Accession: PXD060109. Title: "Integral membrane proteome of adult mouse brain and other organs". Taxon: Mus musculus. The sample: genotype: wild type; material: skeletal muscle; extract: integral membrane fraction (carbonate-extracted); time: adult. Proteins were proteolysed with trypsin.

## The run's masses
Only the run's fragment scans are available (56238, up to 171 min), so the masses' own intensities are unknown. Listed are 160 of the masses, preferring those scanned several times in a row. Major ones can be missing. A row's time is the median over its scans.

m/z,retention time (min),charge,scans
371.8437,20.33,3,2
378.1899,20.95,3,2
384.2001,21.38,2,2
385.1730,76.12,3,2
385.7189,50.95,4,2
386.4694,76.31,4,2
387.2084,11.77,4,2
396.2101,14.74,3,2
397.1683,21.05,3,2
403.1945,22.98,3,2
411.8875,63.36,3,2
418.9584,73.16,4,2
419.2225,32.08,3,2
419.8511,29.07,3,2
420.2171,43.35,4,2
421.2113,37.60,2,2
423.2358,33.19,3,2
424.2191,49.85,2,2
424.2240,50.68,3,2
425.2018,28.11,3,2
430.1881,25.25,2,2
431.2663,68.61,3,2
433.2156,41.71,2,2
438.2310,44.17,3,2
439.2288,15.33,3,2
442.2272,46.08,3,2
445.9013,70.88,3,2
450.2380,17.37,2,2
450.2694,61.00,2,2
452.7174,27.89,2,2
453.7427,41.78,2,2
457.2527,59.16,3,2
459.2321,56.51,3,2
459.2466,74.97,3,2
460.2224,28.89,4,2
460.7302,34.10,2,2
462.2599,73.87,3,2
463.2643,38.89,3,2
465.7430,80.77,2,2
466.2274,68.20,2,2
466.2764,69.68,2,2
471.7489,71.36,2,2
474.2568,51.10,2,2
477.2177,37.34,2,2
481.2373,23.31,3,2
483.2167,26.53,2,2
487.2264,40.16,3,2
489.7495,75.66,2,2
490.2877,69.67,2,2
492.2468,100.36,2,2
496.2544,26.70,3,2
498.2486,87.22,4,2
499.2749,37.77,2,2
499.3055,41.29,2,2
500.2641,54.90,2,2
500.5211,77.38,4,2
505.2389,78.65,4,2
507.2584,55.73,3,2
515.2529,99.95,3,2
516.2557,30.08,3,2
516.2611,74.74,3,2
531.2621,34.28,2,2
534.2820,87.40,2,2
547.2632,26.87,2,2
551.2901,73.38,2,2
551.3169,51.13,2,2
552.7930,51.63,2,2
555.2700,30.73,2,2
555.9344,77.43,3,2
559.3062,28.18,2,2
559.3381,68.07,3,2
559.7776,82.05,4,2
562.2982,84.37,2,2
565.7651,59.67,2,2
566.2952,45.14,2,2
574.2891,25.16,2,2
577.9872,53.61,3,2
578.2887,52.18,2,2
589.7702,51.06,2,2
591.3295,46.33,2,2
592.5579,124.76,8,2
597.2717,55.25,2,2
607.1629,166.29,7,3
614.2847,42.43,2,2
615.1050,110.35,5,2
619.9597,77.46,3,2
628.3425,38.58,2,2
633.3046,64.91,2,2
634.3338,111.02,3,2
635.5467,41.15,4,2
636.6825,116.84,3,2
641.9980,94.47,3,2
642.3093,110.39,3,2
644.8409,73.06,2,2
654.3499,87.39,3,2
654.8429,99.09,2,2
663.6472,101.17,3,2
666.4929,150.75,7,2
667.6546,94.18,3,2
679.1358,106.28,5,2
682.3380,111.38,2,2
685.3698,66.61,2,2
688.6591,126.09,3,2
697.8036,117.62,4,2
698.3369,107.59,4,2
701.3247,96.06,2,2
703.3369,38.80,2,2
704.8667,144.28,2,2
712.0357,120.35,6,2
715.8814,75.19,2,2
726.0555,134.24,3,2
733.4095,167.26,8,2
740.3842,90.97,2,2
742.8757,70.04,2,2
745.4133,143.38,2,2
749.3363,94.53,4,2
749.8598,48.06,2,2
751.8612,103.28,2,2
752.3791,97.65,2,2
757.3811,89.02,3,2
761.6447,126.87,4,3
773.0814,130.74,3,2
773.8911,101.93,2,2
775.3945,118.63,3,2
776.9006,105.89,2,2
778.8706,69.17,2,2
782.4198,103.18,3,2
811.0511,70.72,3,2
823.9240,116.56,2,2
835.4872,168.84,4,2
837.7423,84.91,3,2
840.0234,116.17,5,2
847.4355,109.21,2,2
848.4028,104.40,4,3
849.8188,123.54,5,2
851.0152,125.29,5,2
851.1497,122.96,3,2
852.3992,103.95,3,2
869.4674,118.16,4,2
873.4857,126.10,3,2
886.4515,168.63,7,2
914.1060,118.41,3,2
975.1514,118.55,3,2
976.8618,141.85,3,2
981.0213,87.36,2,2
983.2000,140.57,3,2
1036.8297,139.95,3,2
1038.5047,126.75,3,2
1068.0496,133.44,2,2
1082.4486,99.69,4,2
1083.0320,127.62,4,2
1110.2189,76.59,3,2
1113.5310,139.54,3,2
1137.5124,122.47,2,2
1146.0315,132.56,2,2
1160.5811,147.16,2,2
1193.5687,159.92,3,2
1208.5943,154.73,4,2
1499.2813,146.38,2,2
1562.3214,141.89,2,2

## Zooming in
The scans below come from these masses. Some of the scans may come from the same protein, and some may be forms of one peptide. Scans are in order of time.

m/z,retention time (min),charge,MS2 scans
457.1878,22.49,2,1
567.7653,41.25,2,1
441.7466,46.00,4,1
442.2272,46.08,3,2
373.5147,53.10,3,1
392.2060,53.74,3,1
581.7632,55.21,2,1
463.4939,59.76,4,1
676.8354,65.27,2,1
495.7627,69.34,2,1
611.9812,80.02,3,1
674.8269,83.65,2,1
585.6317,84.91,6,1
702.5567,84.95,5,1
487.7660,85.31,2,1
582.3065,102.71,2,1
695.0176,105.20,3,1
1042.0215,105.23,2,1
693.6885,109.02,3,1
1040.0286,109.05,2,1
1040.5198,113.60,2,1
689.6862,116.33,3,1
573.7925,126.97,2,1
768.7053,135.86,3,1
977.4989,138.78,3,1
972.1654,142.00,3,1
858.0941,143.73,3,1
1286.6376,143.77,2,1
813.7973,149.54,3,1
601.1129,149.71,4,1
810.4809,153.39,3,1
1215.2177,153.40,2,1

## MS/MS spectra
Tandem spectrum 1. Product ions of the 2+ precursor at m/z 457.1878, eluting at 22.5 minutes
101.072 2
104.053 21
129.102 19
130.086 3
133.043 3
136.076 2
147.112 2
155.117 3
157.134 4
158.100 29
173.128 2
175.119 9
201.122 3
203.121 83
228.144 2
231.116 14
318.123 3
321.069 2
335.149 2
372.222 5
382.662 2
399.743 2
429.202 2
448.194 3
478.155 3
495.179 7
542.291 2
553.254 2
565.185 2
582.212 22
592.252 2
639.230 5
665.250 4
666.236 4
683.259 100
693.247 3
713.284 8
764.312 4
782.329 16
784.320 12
Putative IDs:
  MVTSC[Carbamidomethyl]C[Carbamidomethyl]R [0.99]
Peak annotations: 104.053 [imm M] | 133.043 [imm C(cam)] | 173.128 [int VT-CO] | 175.119 [y1] | 201.122 [int VT] | 203.121 [a2] | 231.116 [b2] | 318.123 [y2-NH3] | 321.069 [int C[Carbamidomethyl]C[Carbamidomethyl]] | 335.149 [y2] | 382.662 [y6-H2O^2] | 478.155 [y3-NH3] | 495.179 [y3] | 565.185 [y4-NH3] | 582.212 [y4] | 665.250 [y5-H2O] | 666.236 [y5-NH3] | 683.259 [y5] | 764.312 [y6-H2O] | 782.329 [y6]

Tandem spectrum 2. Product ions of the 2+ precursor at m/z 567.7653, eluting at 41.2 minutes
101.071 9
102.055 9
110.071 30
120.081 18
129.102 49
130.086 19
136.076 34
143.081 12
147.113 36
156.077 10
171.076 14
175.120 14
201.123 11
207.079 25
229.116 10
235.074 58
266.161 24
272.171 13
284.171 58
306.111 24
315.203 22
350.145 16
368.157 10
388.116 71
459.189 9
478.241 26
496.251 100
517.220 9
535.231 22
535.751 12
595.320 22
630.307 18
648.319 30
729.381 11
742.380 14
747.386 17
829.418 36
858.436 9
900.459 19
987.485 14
Putative IDs:
  M[Oxidation]SASFVPDHK [0.99]
Peak annotations: 110.071 [imm H] | 120.081 [imm F] | 129.102 [y1-H2O] | 130.086 [y1-NH3] | 147.113 [y1] | 171.076 [b2-CH4SO] | 207.079 [a2] | 235.074 [b2] | 266.161 [y2-H2O] | 284.171 [y2] | 306.111 [b3] | 350.145 [int PDH] | 478.241 [y4-H2O] | 496.251 [y4] | 595.320 [y5] | 742.380 [y6] | 829.418 [y7] | 900.459 [y8] | 987.485 [y9]

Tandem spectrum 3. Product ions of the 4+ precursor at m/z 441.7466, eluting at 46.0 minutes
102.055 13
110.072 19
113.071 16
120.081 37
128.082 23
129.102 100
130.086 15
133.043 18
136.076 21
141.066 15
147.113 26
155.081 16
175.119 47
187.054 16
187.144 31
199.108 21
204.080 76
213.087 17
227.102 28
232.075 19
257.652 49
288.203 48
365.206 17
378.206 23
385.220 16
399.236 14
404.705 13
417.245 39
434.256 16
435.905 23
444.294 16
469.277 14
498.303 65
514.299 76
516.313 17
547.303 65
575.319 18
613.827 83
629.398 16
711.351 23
Putative IDs:
  LKDKIHTTPDTPEIR [0.90]
Peak annotations: 102.055 [imm E] | 110.072 [imm H] | 175.119 [y1] | 257.652 [y4^2] | 288.203 [y2] | 399.236 [y3-H2O] | 417.245 [y3] | 469.277 [b8^2] | 514.299 [y4] | 575.319 [b10^2]

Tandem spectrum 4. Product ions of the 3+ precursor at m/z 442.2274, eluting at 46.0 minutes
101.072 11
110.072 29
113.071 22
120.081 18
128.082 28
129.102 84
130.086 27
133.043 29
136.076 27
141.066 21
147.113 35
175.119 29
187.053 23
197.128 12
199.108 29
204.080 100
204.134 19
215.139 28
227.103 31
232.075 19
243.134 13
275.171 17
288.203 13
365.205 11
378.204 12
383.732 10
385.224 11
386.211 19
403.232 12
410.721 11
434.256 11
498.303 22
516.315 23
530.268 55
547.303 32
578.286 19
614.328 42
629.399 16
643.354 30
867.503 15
Putative IDs:
  C[Carbamidomethyl]APETHLIQAGK [0.99]
Peak annotations: 101.072 [imm Q] | 110.072 [imm H] | 129.102 [y1-H2O] | 130.086 [y1-NH3] | 133.043 [a1] | 147.113 [y1] | 199.108 [int PE-CO] | 204.080 [a2] | 204.134 [y2] | 227.103 [int PE] | 232.075 [b2] | 275.171 [y3] | 365.205 [y10^3] | 383.732 [y7^2] | 403.232 [y4] | 434.256 [y8^2] | 516.315 [y5] | 547.303 [y10^2] | 629.399 [y6] | 867.503 [y8]

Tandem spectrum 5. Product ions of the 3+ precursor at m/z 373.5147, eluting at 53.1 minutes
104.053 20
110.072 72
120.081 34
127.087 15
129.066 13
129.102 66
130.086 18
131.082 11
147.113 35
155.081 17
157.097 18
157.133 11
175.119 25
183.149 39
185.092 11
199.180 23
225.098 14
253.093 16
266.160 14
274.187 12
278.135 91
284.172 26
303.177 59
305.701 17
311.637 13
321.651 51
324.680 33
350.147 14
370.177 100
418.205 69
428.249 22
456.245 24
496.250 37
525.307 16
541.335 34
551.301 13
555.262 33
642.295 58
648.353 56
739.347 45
Compared with scan 2, the neutral mass is about 15.99 Da lighter. Recurring here: that scan's y1, y2 and y4.
Putative IDs:
  MSASFVPDHK [0.90]
Peak annotations: 104.053 [imm M] | 110.072 [imm H] | 120.081 [imm F] | 129.102 [y1-H2O] | 130.086 [y1-NH3] | 147.113 [y1] | 266.160 [y2-H2O] | 284.172 [y2] | 496.250 [y4]
Apparently also in the isolation window: LKELGPLPSHDAGR, charge 4, m/z 373.21; its peaks: 175.119 [y1] | 303.177 [y3] | 418.205 [y4] | 541.335 [b5] | 555.262 [y5] | 642.295 [y6] | 739.347 [y7]

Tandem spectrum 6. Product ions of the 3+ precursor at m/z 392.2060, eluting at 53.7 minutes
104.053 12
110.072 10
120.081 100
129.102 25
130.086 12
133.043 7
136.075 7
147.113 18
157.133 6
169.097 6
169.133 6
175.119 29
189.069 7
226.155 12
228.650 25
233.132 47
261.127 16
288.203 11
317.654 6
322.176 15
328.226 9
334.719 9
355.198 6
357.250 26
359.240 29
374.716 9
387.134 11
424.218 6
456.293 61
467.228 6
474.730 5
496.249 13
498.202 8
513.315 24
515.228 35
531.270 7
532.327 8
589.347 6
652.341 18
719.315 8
Putative IDs:
  KPEC[Carbamidomethyl]FGPALR [0.99]
Peak annotations: 120.081 [imm F] | 133.043 [imm C(cam)] | 169.097 [b3-H2O^2] | 175.119 [y1] | 226.155 [b2] | 228.650 [y4^2] | 288.203 [y2] | 355.198 [b3] | 359.240 [y3] | 387.134 [int PEC[Carbamidomethyl]] | 456.293 [y4] | 498.202 [b4-NH3] | 513.315 [y5] | 515.228 [b4] | 719.315 [b6]

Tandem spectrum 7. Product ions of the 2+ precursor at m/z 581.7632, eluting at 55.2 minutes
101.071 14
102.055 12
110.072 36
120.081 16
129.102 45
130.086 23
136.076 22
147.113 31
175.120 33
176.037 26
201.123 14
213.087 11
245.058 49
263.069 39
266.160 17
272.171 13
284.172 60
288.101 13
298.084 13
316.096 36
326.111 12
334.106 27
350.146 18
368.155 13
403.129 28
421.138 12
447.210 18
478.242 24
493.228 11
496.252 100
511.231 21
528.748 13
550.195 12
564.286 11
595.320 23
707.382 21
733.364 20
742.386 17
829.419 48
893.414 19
Relative to scan 2, this peptide measures about 28.00 Da heavier. Shared peaks include that scan's y1, y2, y4, y5, y6 and y7. Shifted by that mass: scan 2's b2 to 263.069, b3 to 334.106.
Putative IDs:
  [Formyl]-M[Oxidation]SASFVPDHK [0.90]
Peak annotations: 110.072 [imm H] | 120.081 [imm F] | 129.102 [y1-H2O] | 130.086 [y1-NH3] | 147.113 [y1] | 176.037 [b1] | 213.087 [int PD] | 245.058 [b2-H2O] | 263.069 [b2] | 266.160 [y2-H2O] | 284.172 [y2] | 316.096 [b3-H2O] | 334.106 [b3] | 350.146 [int PDH] | 403.129 [b4-H2O] | 421.138 [b4] | 478.242 [y4-H2O] | 496.252 [y4] | 550.195 [b5-H2O] | 595.320 [y5] | 742.386 [y6] | 829.419 [y7]

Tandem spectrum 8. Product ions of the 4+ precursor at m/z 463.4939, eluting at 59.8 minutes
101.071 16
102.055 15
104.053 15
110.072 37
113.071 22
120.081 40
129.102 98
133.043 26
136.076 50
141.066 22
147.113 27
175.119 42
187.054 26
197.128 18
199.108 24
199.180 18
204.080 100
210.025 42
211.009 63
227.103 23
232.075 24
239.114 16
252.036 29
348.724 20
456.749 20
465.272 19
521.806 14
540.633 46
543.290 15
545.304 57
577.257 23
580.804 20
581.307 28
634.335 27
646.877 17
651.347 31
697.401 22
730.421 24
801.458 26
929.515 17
Relative to scan 4, this peptide measures about 526.29 Da heavier. Shared peaks include scan 4's b2. Shifted by that mass, divided by the ion's charge: that scan's y2 to 730.421 (y7 here), y3 to 801.458 (y8 here), y4 to 929.515 (y9 here), y7^2 to 646.877 (y12^2 here), y8^2 to 697.401 (y13^2 here).
Putative IDs:
  C[Carbamidomethyl]APETHLIQAGKGEALR [0.99]
Peak annotations: 101.071 [imm Q] | 102.055 [imm E] | 110.072 [imm H] | 133.043 [a1] | 175.119 [y1] | 199.108 [int PE-CO] | 204.080 [a2] | 227.103 [int PE] | 232.075 [b2] | 239.114 [int TH] | 456.749 [y9-NH3^2] | 465.272 [y13^3] | 521.806 [y10^2] | 540.633 [y15^3] | 545.304 [y5] | 646.877 [y12^2] | 697.401 [y13^2] | 730.421 [y7] | 801.458 [y8] | 929.515 [y9]

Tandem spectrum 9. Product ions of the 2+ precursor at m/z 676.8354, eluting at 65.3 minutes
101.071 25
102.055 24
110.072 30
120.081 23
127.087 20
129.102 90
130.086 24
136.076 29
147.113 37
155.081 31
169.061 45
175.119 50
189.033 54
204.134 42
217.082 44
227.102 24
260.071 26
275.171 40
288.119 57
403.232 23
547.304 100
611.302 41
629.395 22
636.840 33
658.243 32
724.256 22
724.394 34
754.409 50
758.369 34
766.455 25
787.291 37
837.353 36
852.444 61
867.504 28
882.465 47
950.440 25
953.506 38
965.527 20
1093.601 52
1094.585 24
Compared with scan 4, this peptide measures about 28.00 Da heavier. Recurring here: that scan's y1, y2, y3, y4, y6, y8 and y10^2. Shifted by that mass: scan 4's b2 to 260.071.
Putative IDs:
  [Formyl]-C[Carbamidomethyl]APETHLIQAGK [0.90]
Peak annotations: 101.071 [imm Q] | 102.055 [imm E] | 110.072 [imm H] | 129.102 [y1-H2O] | 130.086 [y1-NH3] | 147.113 [y1] | 189.033 [b1] | 204.134 [y2] | 260.071 [b2] | 275.171 [y3] | 403.232 [y4] | 547.304 [y10^2] | 629.395 [y6] | 766.455 [y7] | 837.353 [b7] | 867.504 [y8] | 950.440 [b8] | 1093.601 [y10]

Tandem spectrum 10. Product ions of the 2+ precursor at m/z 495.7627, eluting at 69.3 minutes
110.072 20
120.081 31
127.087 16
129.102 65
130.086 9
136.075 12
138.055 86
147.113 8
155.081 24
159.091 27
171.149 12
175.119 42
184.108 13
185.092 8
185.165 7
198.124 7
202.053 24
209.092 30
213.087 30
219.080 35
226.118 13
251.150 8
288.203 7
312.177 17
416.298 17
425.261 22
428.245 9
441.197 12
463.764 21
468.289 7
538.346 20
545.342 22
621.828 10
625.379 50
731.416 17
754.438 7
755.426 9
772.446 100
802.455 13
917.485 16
Putative IDs:
  AM[Oxidation]FSLLHR [0.99]
Peak annotations: 110.072 [imm H] | 120.081 [imm F] | 155.081 [b2-CH4SO] | 175.119 [y1] | 219.080 [b2] | 312.177 [y2] | 425.261 [y3] | 463.764 [precursor-CH4SO^2] | 538.346 [y4] | 625.379 [y5] | 754.438 [y6-H2O] | 755.426 [y6-NH3] | 772.446 [y6]

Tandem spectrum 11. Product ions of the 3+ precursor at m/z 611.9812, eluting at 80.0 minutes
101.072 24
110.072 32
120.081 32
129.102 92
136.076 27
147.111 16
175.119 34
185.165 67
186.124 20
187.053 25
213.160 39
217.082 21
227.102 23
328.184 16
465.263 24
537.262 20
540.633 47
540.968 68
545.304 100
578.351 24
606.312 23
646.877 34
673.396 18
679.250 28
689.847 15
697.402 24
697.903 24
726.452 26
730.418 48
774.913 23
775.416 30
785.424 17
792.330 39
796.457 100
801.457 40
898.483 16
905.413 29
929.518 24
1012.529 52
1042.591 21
Compared with scan 8, this peptide measures about 17.02 Da lighter. The peaks in common include scan 8's y1, y5, y7, y8, y9, y12^2, y13^2 and y15^3.
Putative IDs:
  C[Pyro-carbamidomethyl]APETHLIQAGKGEALR [0.70]
Peak annotations: 101.072 [imm Q] | 110.072 [imm H] | 175.119 [y1] | 186.124 [int GK] | 187.053 [a2] | 227.102 [int PE] | 465.263 [y9^2] | 540.633 [y15^3] | 540.968 [y15^3 isotope] | 545.304 [y5] | 578.351 [y11^2] | 606.312 [precursor-NH3^3] | 646.877 [y12^2] | 673.396 [y6] | 679.250 [b6] | 697.402 [y13^2] | 697.903 [y13^2 isotope] | 730.418 [y7] | 792.330 [b7] | 801.457 [y8] | 905.413 [b8] | 929.518 [y9] | 1042.591 [y10]

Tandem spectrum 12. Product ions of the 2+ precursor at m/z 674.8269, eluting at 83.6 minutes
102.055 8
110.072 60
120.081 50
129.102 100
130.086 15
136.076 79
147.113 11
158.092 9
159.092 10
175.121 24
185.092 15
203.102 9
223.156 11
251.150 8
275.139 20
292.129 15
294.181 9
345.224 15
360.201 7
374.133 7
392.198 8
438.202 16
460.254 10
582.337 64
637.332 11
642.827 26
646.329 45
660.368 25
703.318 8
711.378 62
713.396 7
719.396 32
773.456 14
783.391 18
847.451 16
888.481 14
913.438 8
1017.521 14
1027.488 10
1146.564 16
Putative IDs:
  [Formyl]-VFYQHPNLM[Oxidation]R [0.85]
Peak annotations: 110.072 [imm H] | 120.081 [imm F] | 136.076 [imm Y] | 158.092 [y1-NH3] | 175.121 [y1] | 275.139 [b2] | 360.201 [y6-CH4SO^2] | 392.198 [y6^2] | 438.202 [b3] | 582.337 [y5-CH4SO] | 642.827 [precursor-CH4SO^2] | 646.329 [y5] | 703.318 [b5] | 719.396 [y6-CH4SO] | 783.391 [y6] | 847.451 [y7-CH4SO] | 1027.488 [b8]

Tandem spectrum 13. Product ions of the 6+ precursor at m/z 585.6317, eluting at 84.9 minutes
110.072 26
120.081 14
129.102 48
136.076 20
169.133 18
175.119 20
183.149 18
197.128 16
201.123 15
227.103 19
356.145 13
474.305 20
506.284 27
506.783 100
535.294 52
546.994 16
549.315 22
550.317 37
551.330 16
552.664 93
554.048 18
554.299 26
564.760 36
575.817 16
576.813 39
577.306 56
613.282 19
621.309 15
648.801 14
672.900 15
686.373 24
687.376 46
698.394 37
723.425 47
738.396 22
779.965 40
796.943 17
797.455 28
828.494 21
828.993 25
Putative IDs:
  KT[Formyl]EEKPEEEPAPEEHKPQSLQELVSHTVVR [0.25]
  [Formyl]-KTEEKPEEEPAPEEHKPQSLQELVSHTVVR [0.05]
The site of the modification is ambiguous.
Peak annotations, taking the likeliest candidate: 110.072 [imm H] | 175.119 [y1] | 356.145 [int PEE] | 474.305 [y4] | 564.760 [b9^2] | 575.817 [y10-NH3^2] | 613.282 [b10^2] | 648.801 [b11^2] | 698.394 [y6] | 738.396 [y19^3] | 796.943 [y14^2] | 797.455 [y7]

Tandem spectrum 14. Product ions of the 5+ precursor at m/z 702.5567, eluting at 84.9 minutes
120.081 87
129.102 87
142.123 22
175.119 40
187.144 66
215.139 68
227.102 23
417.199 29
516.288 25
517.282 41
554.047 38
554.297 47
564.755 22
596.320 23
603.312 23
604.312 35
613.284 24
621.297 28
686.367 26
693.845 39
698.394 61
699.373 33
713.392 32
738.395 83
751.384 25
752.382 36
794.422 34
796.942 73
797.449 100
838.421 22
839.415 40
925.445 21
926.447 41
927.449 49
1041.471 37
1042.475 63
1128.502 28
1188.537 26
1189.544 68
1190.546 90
Putative IDs:
  KT[Formyl]EEKPEEEPAPEEHKPQSLQELVSHTVVR [0.20]
  [Formyl]-KTEEKPEEEPAPEEHKPQSLQELVSHTVVR [0.05]
  KTEEK[Formyl]PEEEPAPEEHKPQSLQELVSHTVVR [0.05]
The site of the modification is ambiguous.
Peak annotations, taking the likeliest candidate: 175.119 [y1] | 554.297 [int PQSLQ] | 564.755 [b9^2] | 613.284 [b10^2] | 621.297 [int PEEHK] | 698.394 [y6] | 738.395 [y19^3] | 794.422 [y21^3] | 796.942 [y14^2] | 797.449 [y14^2 isotope] | 1128.502 [b9]

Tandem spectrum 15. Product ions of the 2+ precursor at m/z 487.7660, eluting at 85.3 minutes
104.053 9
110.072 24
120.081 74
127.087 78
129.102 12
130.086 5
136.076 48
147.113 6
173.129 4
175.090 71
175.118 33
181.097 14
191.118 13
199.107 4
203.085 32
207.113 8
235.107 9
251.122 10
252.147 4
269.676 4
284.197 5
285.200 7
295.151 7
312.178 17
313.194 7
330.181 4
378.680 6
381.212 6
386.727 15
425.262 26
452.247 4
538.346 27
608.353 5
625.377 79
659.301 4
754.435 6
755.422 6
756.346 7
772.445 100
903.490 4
Compared with scan 10, this peptide measures about 15.99 Da lighter. The peaks in common include that scan's y1, y2, y3, y4, y5 and y6. Moved by the same mass: that scan's b2 to 203.085.
Putative IDs:
  AMFSLLHR [0.99]
Peak annotations: 104.053 [imm M] | 110.072 [imm H] | 120.081 [imm F] | 175.090 [a2] | 175.118 [y1] | 203.085 [b2] | 207.113 [int FS-CO] | 235.107 [int FS] | 269.676 [y4^2] | 295.151 [y2-NH3] | 312.178 [y2] | 313.194 [y5^2] | 386.727 [y6^2] | 425.262 [y3] | 452.247 [y7^2] | 538.346 [y4] | 608.353 [y5-NH3] | 625.377 [y5] | 754.435 [y6-H2O] | 755.422 [y6-NH3] | 772.445 [y6] | 903.490 [y7]

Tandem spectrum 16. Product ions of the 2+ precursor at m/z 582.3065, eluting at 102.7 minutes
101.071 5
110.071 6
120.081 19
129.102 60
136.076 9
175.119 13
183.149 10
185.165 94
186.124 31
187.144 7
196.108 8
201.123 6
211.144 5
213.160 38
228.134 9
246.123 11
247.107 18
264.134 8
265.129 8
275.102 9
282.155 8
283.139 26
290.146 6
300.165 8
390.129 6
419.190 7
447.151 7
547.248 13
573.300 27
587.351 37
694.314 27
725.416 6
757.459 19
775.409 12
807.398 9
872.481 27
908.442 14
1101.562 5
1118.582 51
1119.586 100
Putative IDs:
  QYDGLGELLR [0.90]
Peak annotations: 101.071 [a1] | 136.076 [imm Y] | 175.119 [y1] | 228.134 [int GLG] | 264.134 [a2] | 275.102 [b2-NH3] | 390.129 [b3-NH3] | 447.151 [b4-NH3] | 573.300 [precursor-H2O^2] | 587.351 [y5] | 757.459 [y7] | 872.481 [y8]

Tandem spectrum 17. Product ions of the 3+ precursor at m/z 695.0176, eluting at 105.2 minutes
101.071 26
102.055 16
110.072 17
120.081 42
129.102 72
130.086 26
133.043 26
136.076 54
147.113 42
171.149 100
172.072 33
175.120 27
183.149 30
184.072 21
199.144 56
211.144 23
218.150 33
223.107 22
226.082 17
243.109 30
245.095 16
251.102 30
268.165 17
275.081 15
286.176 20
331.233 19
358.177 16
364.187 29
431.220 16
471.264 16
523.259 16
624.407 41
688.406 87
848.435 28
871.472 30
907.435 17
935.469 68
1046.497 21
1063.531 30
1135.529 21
Putative IDs:
  VVSYLAGC[Carbamidomethyl]GLQSC[Carbamidomethyl]PM[Oxidation]LLAK [0.99]
Peak annotations: 101.071 [imm Q] | 129.102 [y1-H2O] | 130.086 [y1-NH3] | 133.043 [imm C(cam)] | 136.076 [imm Y] | 147.113 [y1] | 171.149 [a2] | 199.144 [b2] | 218.150 [y2] | 223.107 [int SY-CO] | 245.095 [int PM[Oxidation]] | 251.102 [int SY] | 268.165 [b3-H2O] | 275.081 [int GC[Carbamidomethyl]G] | 286.176 [b3] | 331.233 [y3] | 358.177 [int PM[Oxidation]L] | 364.187 [int SYL] | 471.264 [int PM[Oxidation]LL] | 523.259 [y9-H2O^2] | 624.407 [y6-CH4SO] | 688.406 [y6] | 848.435 [y7] | 871.472 [y8-CH4SO] | 907.435 [b9] | 935.469 [y8] | 1046.497 [y9-NH3] | 1063.531 [y9]

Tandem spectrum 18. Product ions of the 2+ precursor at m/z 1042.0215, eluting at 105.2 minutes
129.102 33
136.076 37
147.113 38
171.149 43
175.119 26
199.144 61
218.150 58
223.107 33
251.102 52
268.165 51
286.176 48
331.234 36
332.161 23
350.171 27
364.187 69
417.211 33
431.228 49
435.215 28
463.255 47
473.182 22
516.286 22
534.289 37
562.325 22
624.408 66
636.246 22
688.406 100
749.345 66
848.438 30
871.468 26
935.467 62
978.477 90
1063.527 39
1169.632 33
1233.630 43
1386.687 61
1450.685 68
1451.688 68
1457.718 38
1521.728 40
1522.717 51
Same neutral mass as scan 17, at another charge and at about the same time. Shared peaks include scan 17's b3, y1, y2, y3, y6, y7, y8 and y9.
Putative IDs:
  VVSYLAGC[Carbamidomethyl]GLQSC[Carbamidomethyl]PM[Oxidation]LLAK [0.99]
Peak annotations: 129.102 [y1-H2O] | 136.076 [imm Y] | 147.113 [y1] | 171.149 [a2] | 199.144 [b2] | 218.150 [y2] | 223.107 [int SY-CO] | 251.102 [int SY] | 268.165 [b3-H2O] | 286.176 [b3] | 331.234 [y3] | 332.161 [int VSY-H2O] | 350.171 [int VSY] | 364.187 [int SYL] | 431.228 [b4-H2O] | 463.255 [int VSYL] | 473.182 [int QSC[Carbamidomethyl]P] | 562.325 [b5] | 624.408 [y6-CH4SO] | 688.406 [y6] | 848.438 [y7] | 871.468 [y8-CH4SO] | 935.467 [y8] | 1063.527 [y9] | 1169.632 [y11-CH4SO] | 1233.630 [y11] | 1386.687 [y13-CH4SO] | 1450.685 [y13] | 1451.688 [y13 isotope] | 1457.718 [y14-CH4SO] | 1521.728 [y14]

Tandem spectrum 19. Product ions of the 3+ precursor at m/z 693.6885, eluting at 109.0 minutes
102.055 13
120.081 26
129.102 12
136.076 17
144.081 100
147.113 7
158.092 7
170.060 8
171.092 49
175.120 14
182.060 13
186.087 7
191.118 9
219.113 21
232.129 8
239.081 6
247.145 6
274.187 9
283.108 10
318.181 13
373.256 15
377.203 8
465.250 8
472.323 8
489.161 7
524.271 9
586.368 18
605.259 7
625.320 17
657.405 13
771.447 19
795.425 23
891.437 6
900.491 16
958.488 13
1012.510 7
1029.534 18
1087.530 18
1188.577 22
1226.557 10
Putative IDs:
  FAVFVNGESVEENANVVVR [0.99]
Peak annotations: 102.055 [imm E] | 120.081 [imm F] | 158.092 [y1-NH3] | 175.120 [y1] | 191.118 [a2] | 219.113 [b2] | 274.187 [y2] | 318.181 [b3] | 373.256 [y3] | 465.250 [b4] | 472.323 [y4] | 586.368 [y5] | 657.405 [y6] | 771.447 [y7] | 900.491 [y8] | 1012.510 [y9-NH3] | 1029.534 [y9]

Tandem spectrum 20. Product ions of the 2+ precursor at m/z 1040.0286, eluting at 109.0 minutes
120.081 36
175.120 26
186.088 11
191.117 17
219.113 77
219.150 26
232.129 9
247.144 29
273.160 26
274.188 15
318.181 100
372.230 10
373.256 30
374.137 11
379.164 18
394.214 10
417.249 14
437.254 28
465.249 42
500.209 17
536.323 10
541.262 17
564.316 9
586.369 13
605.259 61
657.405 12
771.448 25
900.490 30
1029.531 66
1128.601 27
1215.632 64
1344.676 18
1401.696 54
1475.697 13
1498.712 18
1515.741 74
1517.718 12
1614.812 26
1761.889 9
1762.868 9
Same neutral mass as scan 19, at another charge and at about the same time. Recurring here: scan 19's y1, y2, y3, y5, y6, y7, y8 and y9.
Putative IDs:
  FAVFVNGESVEENANVVVR [0.99]
Peak annotations: 120.081 [imm F] | 175.120 [y1] | 186.088 [int NA] | 191.117 [a2] | 219.113 [b2] | 219.150 [int VF-CO] | 247.144 [int VF] | 274.188 [y2] | 318.181 [b3] | 373.256 [y3] | 417.249 [int AVFV] | 437.254 [a4] | 465.249 [b4] | 536.323 [a5] | 564.316 [b5] | 586.369 [y5] | 657.405 [y6] | 771.448 [y7] | 900.490 [y8] | 1029.531 [y9] | 1128.601 [y10] | 1215.632 [y11] | 1344.676 [y12] | 1401.696 [y13] | 1498.712 [y14-NH3] | 1515.741 [y14] | 1614.812 [y15] | 1761.889 [y16]

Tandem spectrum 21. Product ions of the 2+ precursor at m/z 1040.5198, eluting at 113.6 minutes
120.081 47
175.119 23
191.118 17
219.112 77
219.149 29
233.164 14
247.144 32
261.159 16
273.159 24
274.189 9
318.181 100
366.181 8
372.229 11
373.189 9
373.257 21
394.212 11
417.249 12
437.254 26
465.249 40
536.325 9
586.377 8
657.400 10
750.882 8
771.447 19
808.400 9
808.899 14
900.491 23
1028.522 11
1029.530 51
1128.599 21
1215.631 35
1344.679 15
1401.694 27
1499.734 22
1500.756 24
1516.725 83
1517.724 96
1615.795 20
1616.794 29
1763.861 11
Relative to scan 19, the neutral mass is about 0.98 Da heavier. Shared peaks include that scan's b4, y1, y2, y3, y6, y7, y8 and y9.
Putative IDs:
  FAVFVN[Deamidated]GESVEENANVVVR [0.99]
Peak annotations: 120.081 [imm F] | 175.119 [y1] | 191.118 [a2] | 219.112 [b2] | 219.149 [int VF-CO] | 247.144 [int VF] | 274.189 [y2] | 318.181 [b3] | 373.257 [y3] | 417.249 [int AVFV] | 437.254 [a4] | 465.249 [b4] | 657.400 [y6] | 771.447 [y7] | 808.400 [y15^2] | 808.899 [y15^2 isotope] | 900.491 [y8] | 1029.530 [y9] | 1128.599 [y10] | 1215.631 [y11] | 1344.679 [y12] | 1401.694 [y13] | 1516.725 [y14] | 1517.724 [y14 isotope] | 1615.795 [y15] | 1616.794 [y15 isotope]

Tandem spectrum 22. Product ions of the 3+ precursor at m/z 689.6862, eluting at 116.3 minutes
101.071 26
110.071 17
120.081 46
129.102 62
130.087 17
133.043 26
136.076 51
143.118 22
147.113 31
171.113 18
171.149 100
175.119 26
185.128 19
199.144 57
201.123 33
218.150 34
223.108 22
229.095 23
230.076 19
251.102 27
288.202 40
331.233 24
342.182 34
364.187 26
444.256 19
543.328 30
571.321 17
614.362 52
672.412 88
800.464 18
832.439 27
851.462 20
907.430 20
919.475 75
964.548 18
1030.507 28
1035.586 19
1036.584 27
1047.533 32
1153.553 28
Relative to scan 18, this peptide measures about 15.99 Da lighter. The peaks in common include scan 18's b2, y1, y2 and y3. Moved by the same mass: scan 18's y6 to 672.412, y7 to 832.439, y8 to 919.475, y9 to 1047.533.
Putative IDs:
  VVSYLAGC[Carbamidomethyl]GLQSC[Carbamidomethyl]PMLLAK [0.99]
Peak annotations: 101.071 [imm Q] | 129.102 [y1-H2O] | 130.087 [y1-NH3] | 133.043 [imm C(cam)] | 136.076 [imm Y] | 143.118 [int GL-CO] | 147.113 [y1] | 171.113 [int GL] | 171.149 [a2] | 185.128 [int LA] | 199.144 [b2] | 201.123 [y2-NH3] | 218.150 [y2] | 223.108 [int SY-CO] | 251.102 [int SY] | 331.233 [y3] | 342.182 [int PML] | 364.187 [int SYL] | 672.412 [y6] | 832.439 [y7] | 907.430 [b9] | 919.475 [y8] | 1030.507 [y9-NH3] | 1047.533 [y9]

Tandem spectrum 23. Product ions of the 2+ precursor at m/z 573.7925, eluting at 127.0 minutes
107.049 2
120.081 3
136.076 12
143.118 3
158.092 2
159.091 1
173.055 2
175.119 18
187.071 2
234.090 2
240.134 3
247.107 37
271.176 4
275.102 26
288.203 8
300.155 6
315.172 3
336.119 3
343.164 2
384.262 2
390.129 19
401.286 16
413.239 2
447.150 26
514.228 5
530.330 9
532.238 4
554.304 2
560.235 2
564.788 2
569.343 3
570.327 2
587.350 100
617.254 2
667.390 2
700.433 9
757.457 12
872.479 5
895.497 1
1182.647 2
Compared with scan 16, the neutral mass is about 17.03 Da lighter. The peaks in common include that scan's y1, y5, y7 and y8.
Putative IDs:
  [Gln->pyro-Glu]-QYDGLGELLR [0.99]
Peak annotations: 136.076 [imm Y] | 158.092 [y1-NH3] | 173.055 [int DG] | 175.119 [y1] | 187.071 [int GE] | 247.107 [a2] | 271.176 [y2-NH3] | 275.102 [b2] | 288.203 [y2] | 300.155 [int LGE] | 336.119 [int YDG] | 384.262 [y3-NH3] | 390.129 [b3] | 401.286 [y3] | 413.239 [int LGEL] | 447.150 [b4] | 530.330 [y4] | 532.238 [a5] | 560.235 [b5] | 564.788 [precursor-H2O^2] | 569.343 [y5-H2O] | 570.327 [y5-NH3] | 587.350 [y5] | 617.254 [b6] | 700.433 [y6] | 757.457 [y7] | 872.479 [y8]

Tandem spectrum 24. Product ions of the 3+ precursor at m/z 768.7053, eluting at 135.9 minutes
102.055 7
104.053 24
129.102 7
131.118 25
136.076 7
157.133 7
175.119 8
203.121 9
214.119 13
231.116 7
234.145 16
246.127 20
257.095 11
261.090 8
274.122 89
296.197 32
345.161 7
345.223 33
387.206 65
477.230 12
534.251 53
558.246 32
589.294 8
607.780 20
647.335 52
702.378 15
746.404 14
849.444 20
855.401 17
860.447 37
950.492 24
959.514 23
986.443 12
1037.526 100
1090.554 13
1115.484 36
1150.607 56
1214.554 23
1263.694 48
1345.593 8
Putative IDs:
  ALGM[Oxidation]HETVMEVMVNVLGGGESK [0.98]
Peak annotations: 102.055 [imm E] | 104.053 [imm M] | 129.102 [y1-H2O] | 157.133 [a2] | 234.145 [y2] | 345.161 [int MVN] | 477.230 [y5] | 534.251 [y6] | 558.246 [b10^2] | 607.780 [b11^2] | 647.335 [y7] | 746.404 [y8] | 855.401 [b8] | 860.447 [y9] | 959.514 [y10] | 986.443 [b9] | 1090.554 [y11] | 1115.484 [b10] | 1214.554 [b11] | 1345.593 [b12]

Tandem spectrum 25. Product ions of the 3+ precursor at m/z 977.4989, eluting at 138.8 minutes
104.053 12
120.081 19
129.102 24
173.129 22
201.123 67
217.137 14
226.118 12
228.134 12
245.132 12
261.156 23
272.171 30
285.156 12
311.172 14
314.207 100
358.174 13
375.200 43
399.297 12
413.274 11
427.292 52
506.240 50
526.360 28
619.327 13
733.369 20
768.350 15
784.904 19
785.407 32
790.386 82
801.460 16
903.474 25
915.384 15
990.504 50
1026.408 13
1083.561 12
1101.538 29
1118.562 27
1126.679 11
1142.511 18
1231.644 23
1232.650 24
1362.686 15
Putative IDs:
  SLLIVQM[Oxidation]GPQEENLMIQSIGNIMNNK [0.99]
Peak annotations: 104.053 [imm M] | 129.102 [y1-H2O] | 173.129 [a2] | 201.123 [b2] | 217.137 [int LM-CO] | 226.118 [int PQ] | 228.134 [int VQ] | 245.132 [int LM] | 261.156 [y2] | 285.156 [int IGN] | 314.207 [b3] | 358.174 [y3-NH3] | 375.200 [y3] | 399.297 [a4] | 427.292 [b4] | 506.240 [y4] | 526.360 [b5] | 619.327 [y5] | 733.369 [y6] | 790.386 [y7] | 801.460 [b7] | 903.474 [y8] | 990.504 [y9] | 1101.538 [y10-NH3] | 1118.562 [y10] | 1231.644 [y11] | 1232.650 [y11 isotope] | 1362.686 [y12]

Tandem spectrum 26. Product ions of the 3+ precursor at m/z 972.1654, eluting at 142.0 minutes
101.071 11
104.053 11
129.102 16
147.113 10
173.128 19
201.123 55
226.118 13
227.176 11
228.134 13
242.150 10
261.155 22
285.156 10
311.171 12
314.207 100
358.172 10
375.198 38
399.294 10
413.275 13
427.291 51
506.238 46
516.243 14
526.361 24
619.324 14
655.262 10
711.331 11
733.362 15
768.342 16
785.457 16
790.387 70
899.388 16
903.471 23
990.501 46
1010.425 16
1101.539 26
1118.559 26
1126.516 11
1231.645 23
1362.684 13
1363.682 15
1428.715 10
Against scan 25, the neutral mass is about 16.00 Da lighter. Recurring here: scan 25's y5, y6, y7, y8, y9, y10, y11 and y12. Moved by the same mass: scan 25's b7 to 785.457.
Putative IDs:
  SLLIVQMGPQEENLMIQSIGNIMNNK [0.99]
Peak annotations: 101.071 [imm Q] | 104.053 [imm M] | 129.102 [y1-H2O] | 147.113 [y1] | 173.128 [a2] | 201.123 [b2] | 226.118 [int PQ] | 227.176 [int LL] | 228.134 [int VQ] | 242.150 [int IQ] | 261.155 [y2] | 285.156 [int IGN] | 314.207 [b3] | 358.172 [y3-NH3] | 375.198 [y3] | 399.294 [a4] | 427.291 [b4] | 506.238 [y4] | 526.361 [b5] | 619.324 [y5] | 711.331 [int PQEENL] | 733.362 [y6] | 785.457 [b7] | 790.387 [y7] | 903.471 [y8] | 990.501 [y9] | 1101.539 [y10-NH3] | 1118.559 [y10] | 1231.645 [y11] | 1362.684 [y12] | 1363.682 [y12 isotope]

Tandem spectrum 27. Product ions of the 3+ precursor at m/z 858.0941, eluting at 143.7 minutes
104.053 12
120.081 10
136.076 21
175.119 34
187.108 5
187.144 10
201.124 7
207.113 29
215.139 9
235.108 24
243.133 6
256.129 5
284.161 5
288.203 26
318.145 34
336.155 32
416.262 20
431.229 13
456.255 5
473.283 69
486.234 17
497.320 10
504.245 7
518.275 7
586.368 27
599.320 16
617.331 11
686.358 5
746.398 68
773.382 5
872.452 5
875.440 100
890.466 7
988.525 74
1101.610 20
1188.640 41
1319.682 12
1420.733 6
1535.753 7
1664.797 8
Putative IDs:
  AYTISVSSVEDTMSLLEC[Carbamidomethyl]LGQIR [0.99]
Peak annotations: 104.053 [imm M] | 136.076 [imm Y] | 175.119 [y1] | 187.108 [int SV] | 187.144 [int TI-CO] | 201.124 [int IS] | 207.113 [a2] | 215.139 [int TI] | 235.108 [b2] | 243.133 [int LE] | 288.203 [y2] | 318.145 [b3-H2O] | 336.155 [b3] | 416.262 [y3] | 431.229 [b4-H2O] | 456.255 [y4-NH3] | 473.283 [y4] | 586.368 [y5] | 617.331 [b6-H2O] | 746.398 [y6] | 875.440 [y7] | 890.466 [b9-H2O] | 988.525 [y8] | 1101.610 [y9] | 1188.640 [y10] | 1319.682 [y11] | 1420.733 [y12] | 1535.753 [y13] | 1664.797 [y14]

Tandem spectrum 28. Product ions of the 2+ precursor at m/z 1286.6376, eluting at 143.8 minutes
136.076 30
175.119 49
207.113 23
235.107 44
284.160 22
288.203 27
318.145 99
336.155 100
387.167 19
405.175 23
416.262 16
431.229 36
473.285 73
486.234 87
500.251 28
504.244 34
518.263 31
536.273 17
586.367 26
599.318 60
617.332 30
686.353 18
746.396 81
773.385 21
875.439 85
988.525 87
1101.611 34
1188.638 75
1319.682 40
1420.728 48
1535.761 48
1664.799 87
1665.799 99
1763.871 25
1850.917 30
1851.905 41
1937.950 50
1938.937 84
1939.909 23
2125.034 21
Same neutral mass as scan 27, at another charge and at about the same time. The peaks in common include scan 27's y7, y8, y9, y10, y11, y12, y13 and y14.
Putative IDs:
  AYTISVSSVEDTMSLLEC[Carbamidomethyl]LGQIR [0.99]
Peak annotations: 136.076 [imm Y] | 175.119 [y1] | 207.113 [a2] | 235.107 [b2] | 288.203 [y2] | 318.145 [b3-H2O] | 336.155 [b3] | 416.262 [y3] | 431.229 [b4-H2O] | 473.285 [y4] | 518.263 [b5-H2O] | 536.273 [b5] | 586.367 [y5] | 617.332 [b6-H2O] | 746.396 [y6] | 875.439 [y7] | 988.525 [y8] | 1101.611 [y9] | 1188.638 [y10] | 1319.682 [y11] | 1420.728 [y12] | 1535.761 [y13] | 1664.799 [y14] | 1665.799 [y14 isotope] | 1763.871 [y15] | 1850.917 [y16] | 1851.905 [y16 isotope] | 1937.950 [y17] | 1938.937 [y17 isotope]

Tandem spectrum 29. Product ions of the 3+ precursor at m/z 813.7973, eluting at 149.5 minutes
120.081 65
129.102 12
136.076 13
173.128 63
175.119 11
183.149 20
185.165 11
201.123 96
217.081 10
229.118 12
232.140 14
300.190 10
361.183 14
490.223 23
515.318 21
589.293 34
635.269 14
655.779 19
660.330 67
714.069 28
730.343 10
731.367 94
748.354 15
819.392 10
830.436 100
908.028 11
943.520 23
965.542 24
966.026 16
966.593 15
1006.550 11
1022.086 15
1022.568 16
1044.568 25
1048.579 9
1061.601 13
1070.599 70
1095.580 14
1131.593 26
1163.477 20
Putative IDs:
  SLVPLDDLVGIISLPLQIPTLGK with a calcium ion in place of two protons (+37.947 Da); the site is not settled [0.40]
Peak annotations: 129.102 [y1-H2O] | 173.128 [a2] | 201.123 [b2] | 300.190 [b3] | 515.318 [y5] | 714.069 [y20^3] | 908.028 [y17^2] | 965.542 [y18^2] | 966.593 [y9] | 1022.086 [y19^2] | 1061.601 [y20-H2O^2] | 1070.599 [y20^2]

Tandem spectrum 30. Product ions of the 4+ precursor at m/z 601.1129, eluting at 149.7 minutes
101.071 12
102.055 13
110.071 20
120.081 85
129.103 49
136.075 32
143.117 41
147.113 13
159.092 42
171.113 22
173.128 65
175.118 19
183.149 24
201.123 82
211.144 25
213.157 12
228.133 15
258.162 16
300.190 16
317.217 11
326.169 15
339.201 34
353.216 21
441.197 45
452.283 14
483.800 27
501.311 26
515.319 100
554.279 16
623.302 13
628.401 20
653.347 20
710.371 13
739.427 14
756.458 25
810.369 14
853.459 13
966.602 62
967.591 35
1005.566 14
Putative IDs:
  SLVPLDDLVGIISLPLQIPTLGK [0.90]
Peak annotations: 101.071 [imm Q] | 129.103 [y1-H2O] | 143.117 [int GI-CO] | 147.113 [y1] | 171.113 [int GI] | 173.128 [a2] | 183.149 [int PL-CO] | 201.123 [b2] | 211.144 [int PL] | 213.157 [int LV] | 258.162 [y5^2] | 300.190 [b3] | 317.217 [y3] | 326.169 [int PLD] | 339.201 [int PLQ] | 441.197 [int PLDD] | 452.283 [int LPLQ] | 483.800 [y9^2] | 515.319 [y5] | 554.279 [int PLDDL] | 628.401 [y6] | 653.347 [int PLDDLV] | 739.427 [y7-NH3] | 756.458 [y7] | 853.459 [b8] | 966.602 [y9]

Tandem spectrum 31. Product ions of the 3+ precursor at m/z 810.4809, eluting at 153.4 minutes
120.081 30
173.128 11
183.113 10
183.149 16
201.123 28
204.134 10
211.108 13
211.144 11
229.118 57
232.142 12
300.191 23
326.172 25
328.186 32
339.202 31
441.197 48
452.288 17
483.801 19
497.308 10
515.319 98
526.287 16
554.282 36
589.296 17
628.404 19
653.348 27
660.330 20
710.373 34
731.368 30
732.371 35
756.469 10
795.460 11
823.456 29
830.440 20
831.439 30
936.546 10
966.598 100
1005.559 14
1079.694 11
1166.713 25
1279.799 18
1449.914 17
Relative to scan 30, the neutral mass is about 28.00 Da heavier. Shared peaks include scan 30's y5, y6, y7, y9 and y9^2. Shifted by that mass: scan 30's b2 to 229.118, b3 to 328.186.
Putative IDs:
  [Formyl]-SLVPLDDLVGIISLPLQIPTLGK [0.80]
  S[Formyl]LVPLDDLVGIISLPLQIPTLGK [0.05]
The site of the modification is ambiguous.
Peak annotations, taking the likeliest candidate: 183.149 [int PL-CO] | 201.123 [a2] | 204.134 [y2] | 211.108 [b2-H2O] | 211.144 [int PL] | 229.118 [b2] | 300.191 [a3] | 326.172 [int PLD] | 328.186 [b3] | 339.202 [int PLQ] | 441.197 [int PLDD] | 452.288 [int LPLQ] | 483.801 [y9^2] | 497.308 [y5-H2O] | 515.319 [y5] | 554.282 [int PLDDL] | 628.404 [y6] | 653.348 [b6] | 756.469 [y7] | 966.598 [y9] | 1079.694 [y10] | 1166.713 [y11] | 1279.799 [y12] | 1449.914 [y14]

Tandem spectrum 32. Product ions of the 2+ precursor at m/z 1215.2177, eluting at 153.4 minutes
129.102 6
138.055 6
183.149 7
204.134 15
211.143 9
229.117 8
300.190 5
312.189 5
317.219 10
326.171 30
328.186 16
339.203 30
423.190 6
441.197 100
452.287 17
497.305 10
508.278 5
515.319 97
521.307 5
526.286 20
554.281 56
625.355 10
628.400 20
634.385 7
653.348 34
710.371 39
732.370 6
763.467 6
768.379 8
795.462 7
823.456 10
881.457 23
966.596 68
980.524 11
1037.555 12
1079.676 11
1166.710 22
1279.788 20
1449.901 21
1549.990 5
Relative to scan 30, this peptide measures about 28.00 Da heavier. The peaks in common include scan 30's y3, y5, y6 and y9. Moved by the same mass: that scan's b2 to 229.117, b3 to 328.186, b8 to 881.457.
Putative IDs:
  [Formyl]-SLVPLDDLVGIISLPLQIPTLGK [0.55]
  S[Formyl]LVPLDDLVGIISLPLQIPTLGK [0.30]
The site of the modification is ambiguous.
Peak annotations, taking the likeliest candidate: 129.102 [y1-H2O] | 183.149 [int PL-CO] | 204.134 [y2] | 211.143 [int PL] | 229.117 [b2] | 300.190 [a3] | 312.189 [int IPT] | 317.219 [y3] | 326.171 [int PLD] | 328.186 [b3] | 339.203 [int PLQ] | 441.197 [int PLDD] | 452.287 [int LPLQ] | 497.305 [y5-H2O] | 515.319 [y5] | 554.281 [int PLDDL] | 625.355 [a6] | 628.400 [y6] | 653.348 [b6] | 768.379 [b7] | 881.457 [b8] | 966.596 [y9] | 980.524 [b9] | 1037.555 [b10] | 1079.676 [y10] | 1166.710 [y11] | 1279.788 [y12] | 1449.901 [y14]

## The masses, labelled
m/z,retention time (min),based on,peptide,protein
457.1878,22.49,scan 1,MVTSC[Carbamidomethyl]C[Carbamidomethyl]R,Ryr1
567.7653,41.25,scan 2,M[Oxidation]SASFVPDHK,Ryr1
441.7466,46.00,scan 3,LKDKIHTTPDTPEIR,-
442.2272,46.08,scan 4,C[Carbamidomethyl]APETHLIQAGK,Ryr1
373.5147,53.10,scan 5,MSASFVPDHK,Ryr1
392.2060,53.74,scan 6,KPEC[Carbamidomethyl]FGPALR,Ryr1
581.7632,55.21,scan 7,[Formyl]-M[Oxidation]SASFVPDHK,Ryr1
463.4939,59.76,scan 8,C[Carbamidomethyl]APETHLIQAGKGEALR,Ryr1
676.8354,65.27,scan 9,[Formyl]-C[Carbamidomethyl]APETHLIQAGK,Ryr1
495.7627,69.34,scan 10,AM[Oxidation]FSLLHR,Ryr1
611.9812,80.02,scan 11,C[Pyro-carbamidomethyl]APETHLIQAGKGEALR (uncertain),"Ryr1, if the peptide is right"
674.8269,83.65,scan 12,[Formyl]-VFYQHPNLM[Oxidation]R,Ryr1 (or a close relative)
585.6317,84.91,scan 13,KT[Formyl]EEKPEEEPAPEEHKPQSLQELVSHTVVR (only a guess),"Ryr1, if the peptide is right"
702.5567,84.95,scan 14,KT[Formyl]EEKPEEEPAPEEHKPQSLQELVSHTVVR (only a guess),"Ryr1, if the peptide is right"
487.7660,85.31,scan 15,AMFSLLHR,Ryr1
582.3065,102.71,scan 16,QYDGLGELLR,Ryr1
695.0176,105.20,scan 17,VVSYLAGC[Carbamidomethyl]GLQSC[Carbamidomethyl]PM[Oxidation]LLAK,Ryr1
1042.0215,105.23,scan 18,VVSYLAGC[Carbamidomethyl]GLQSC[Carbamidomethyl]PM[Oxidation]LLAK,Ryr1
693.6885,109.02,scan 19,FAVFVNGESVEENANVVVR,Ryr1
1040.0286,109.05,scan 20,FAVFVNGESVEENANVVVR,Ryr1
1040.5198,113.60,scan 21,FAVFVN[Deamidated]GESVEENANVVVR,Ryr1
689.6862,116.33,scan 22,VVSYLAGC[Carbamidomethyl]GLQSC[Carbamidomethyl]PMLLAK,Ryr1
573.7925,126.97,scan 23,[Gln->pyro-Glu]-QYDGLGELLR,Ryr1
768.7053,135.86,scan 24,ALGM[Oxidation]HETVMEVMVNVLGGGESK,Ryr1 (or a close relative)
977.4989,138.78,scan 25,SLLIVQM[Oxidation]GPQEENLMIQSIGNIMNNK,Ryr1
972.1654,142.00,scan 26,SLLIVQMGPQEENLMIQSIGNIMNNK,Ryr1
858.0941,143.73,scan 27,AYTISVSSVEDTMSLLEC[Carbamidomethyl]LGQIR,Ryr1
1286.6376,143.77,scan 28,AYTISVSSVEDTMSLLEC[Carbamidomethyl]LGQIR,Ryr1
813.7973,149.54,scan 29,SLVPLDDLVGIISLPLQIPTLGK + a calcium ion in place of two protons (+37.947 Da) (site open) (only a guess),"Ryr1, if the peptide is right"
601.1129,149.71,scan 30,SLVPLDDLVGIISLPLQIPTLGK,Ryr1
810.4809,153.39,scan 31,[Formyl]-SLVPLDDLVGIISLPLQIPTLGK (site uncertain),Ryr1
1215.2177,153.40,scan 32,[Formyl]-SLVPLDDLVGIISLPLQIPTLGK (site uncertain),Ryr1

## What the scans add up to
- Scans 1, 2, 4, 5, 6, 7, 8, 9, 10, 12, 15, 16, 17, 18, 19, 20, 21, 22, 23, 24, 25, 26, 27, 28, 30, 31 and 32: 14 peptides of Ryanodine receptor 1 (Ryr1, E9PZQ0). These scans cover residues 2120-2137, 2142-2222, 2229-2235, 2299-2317, 2338-2356, 2361-2370, 2437-2453, 2460-2482 and 2491-2500 of its 5035 residues. 2 of the peptides could also come from a close relative. Scans 11, 13, 14 and 29 may belong here too.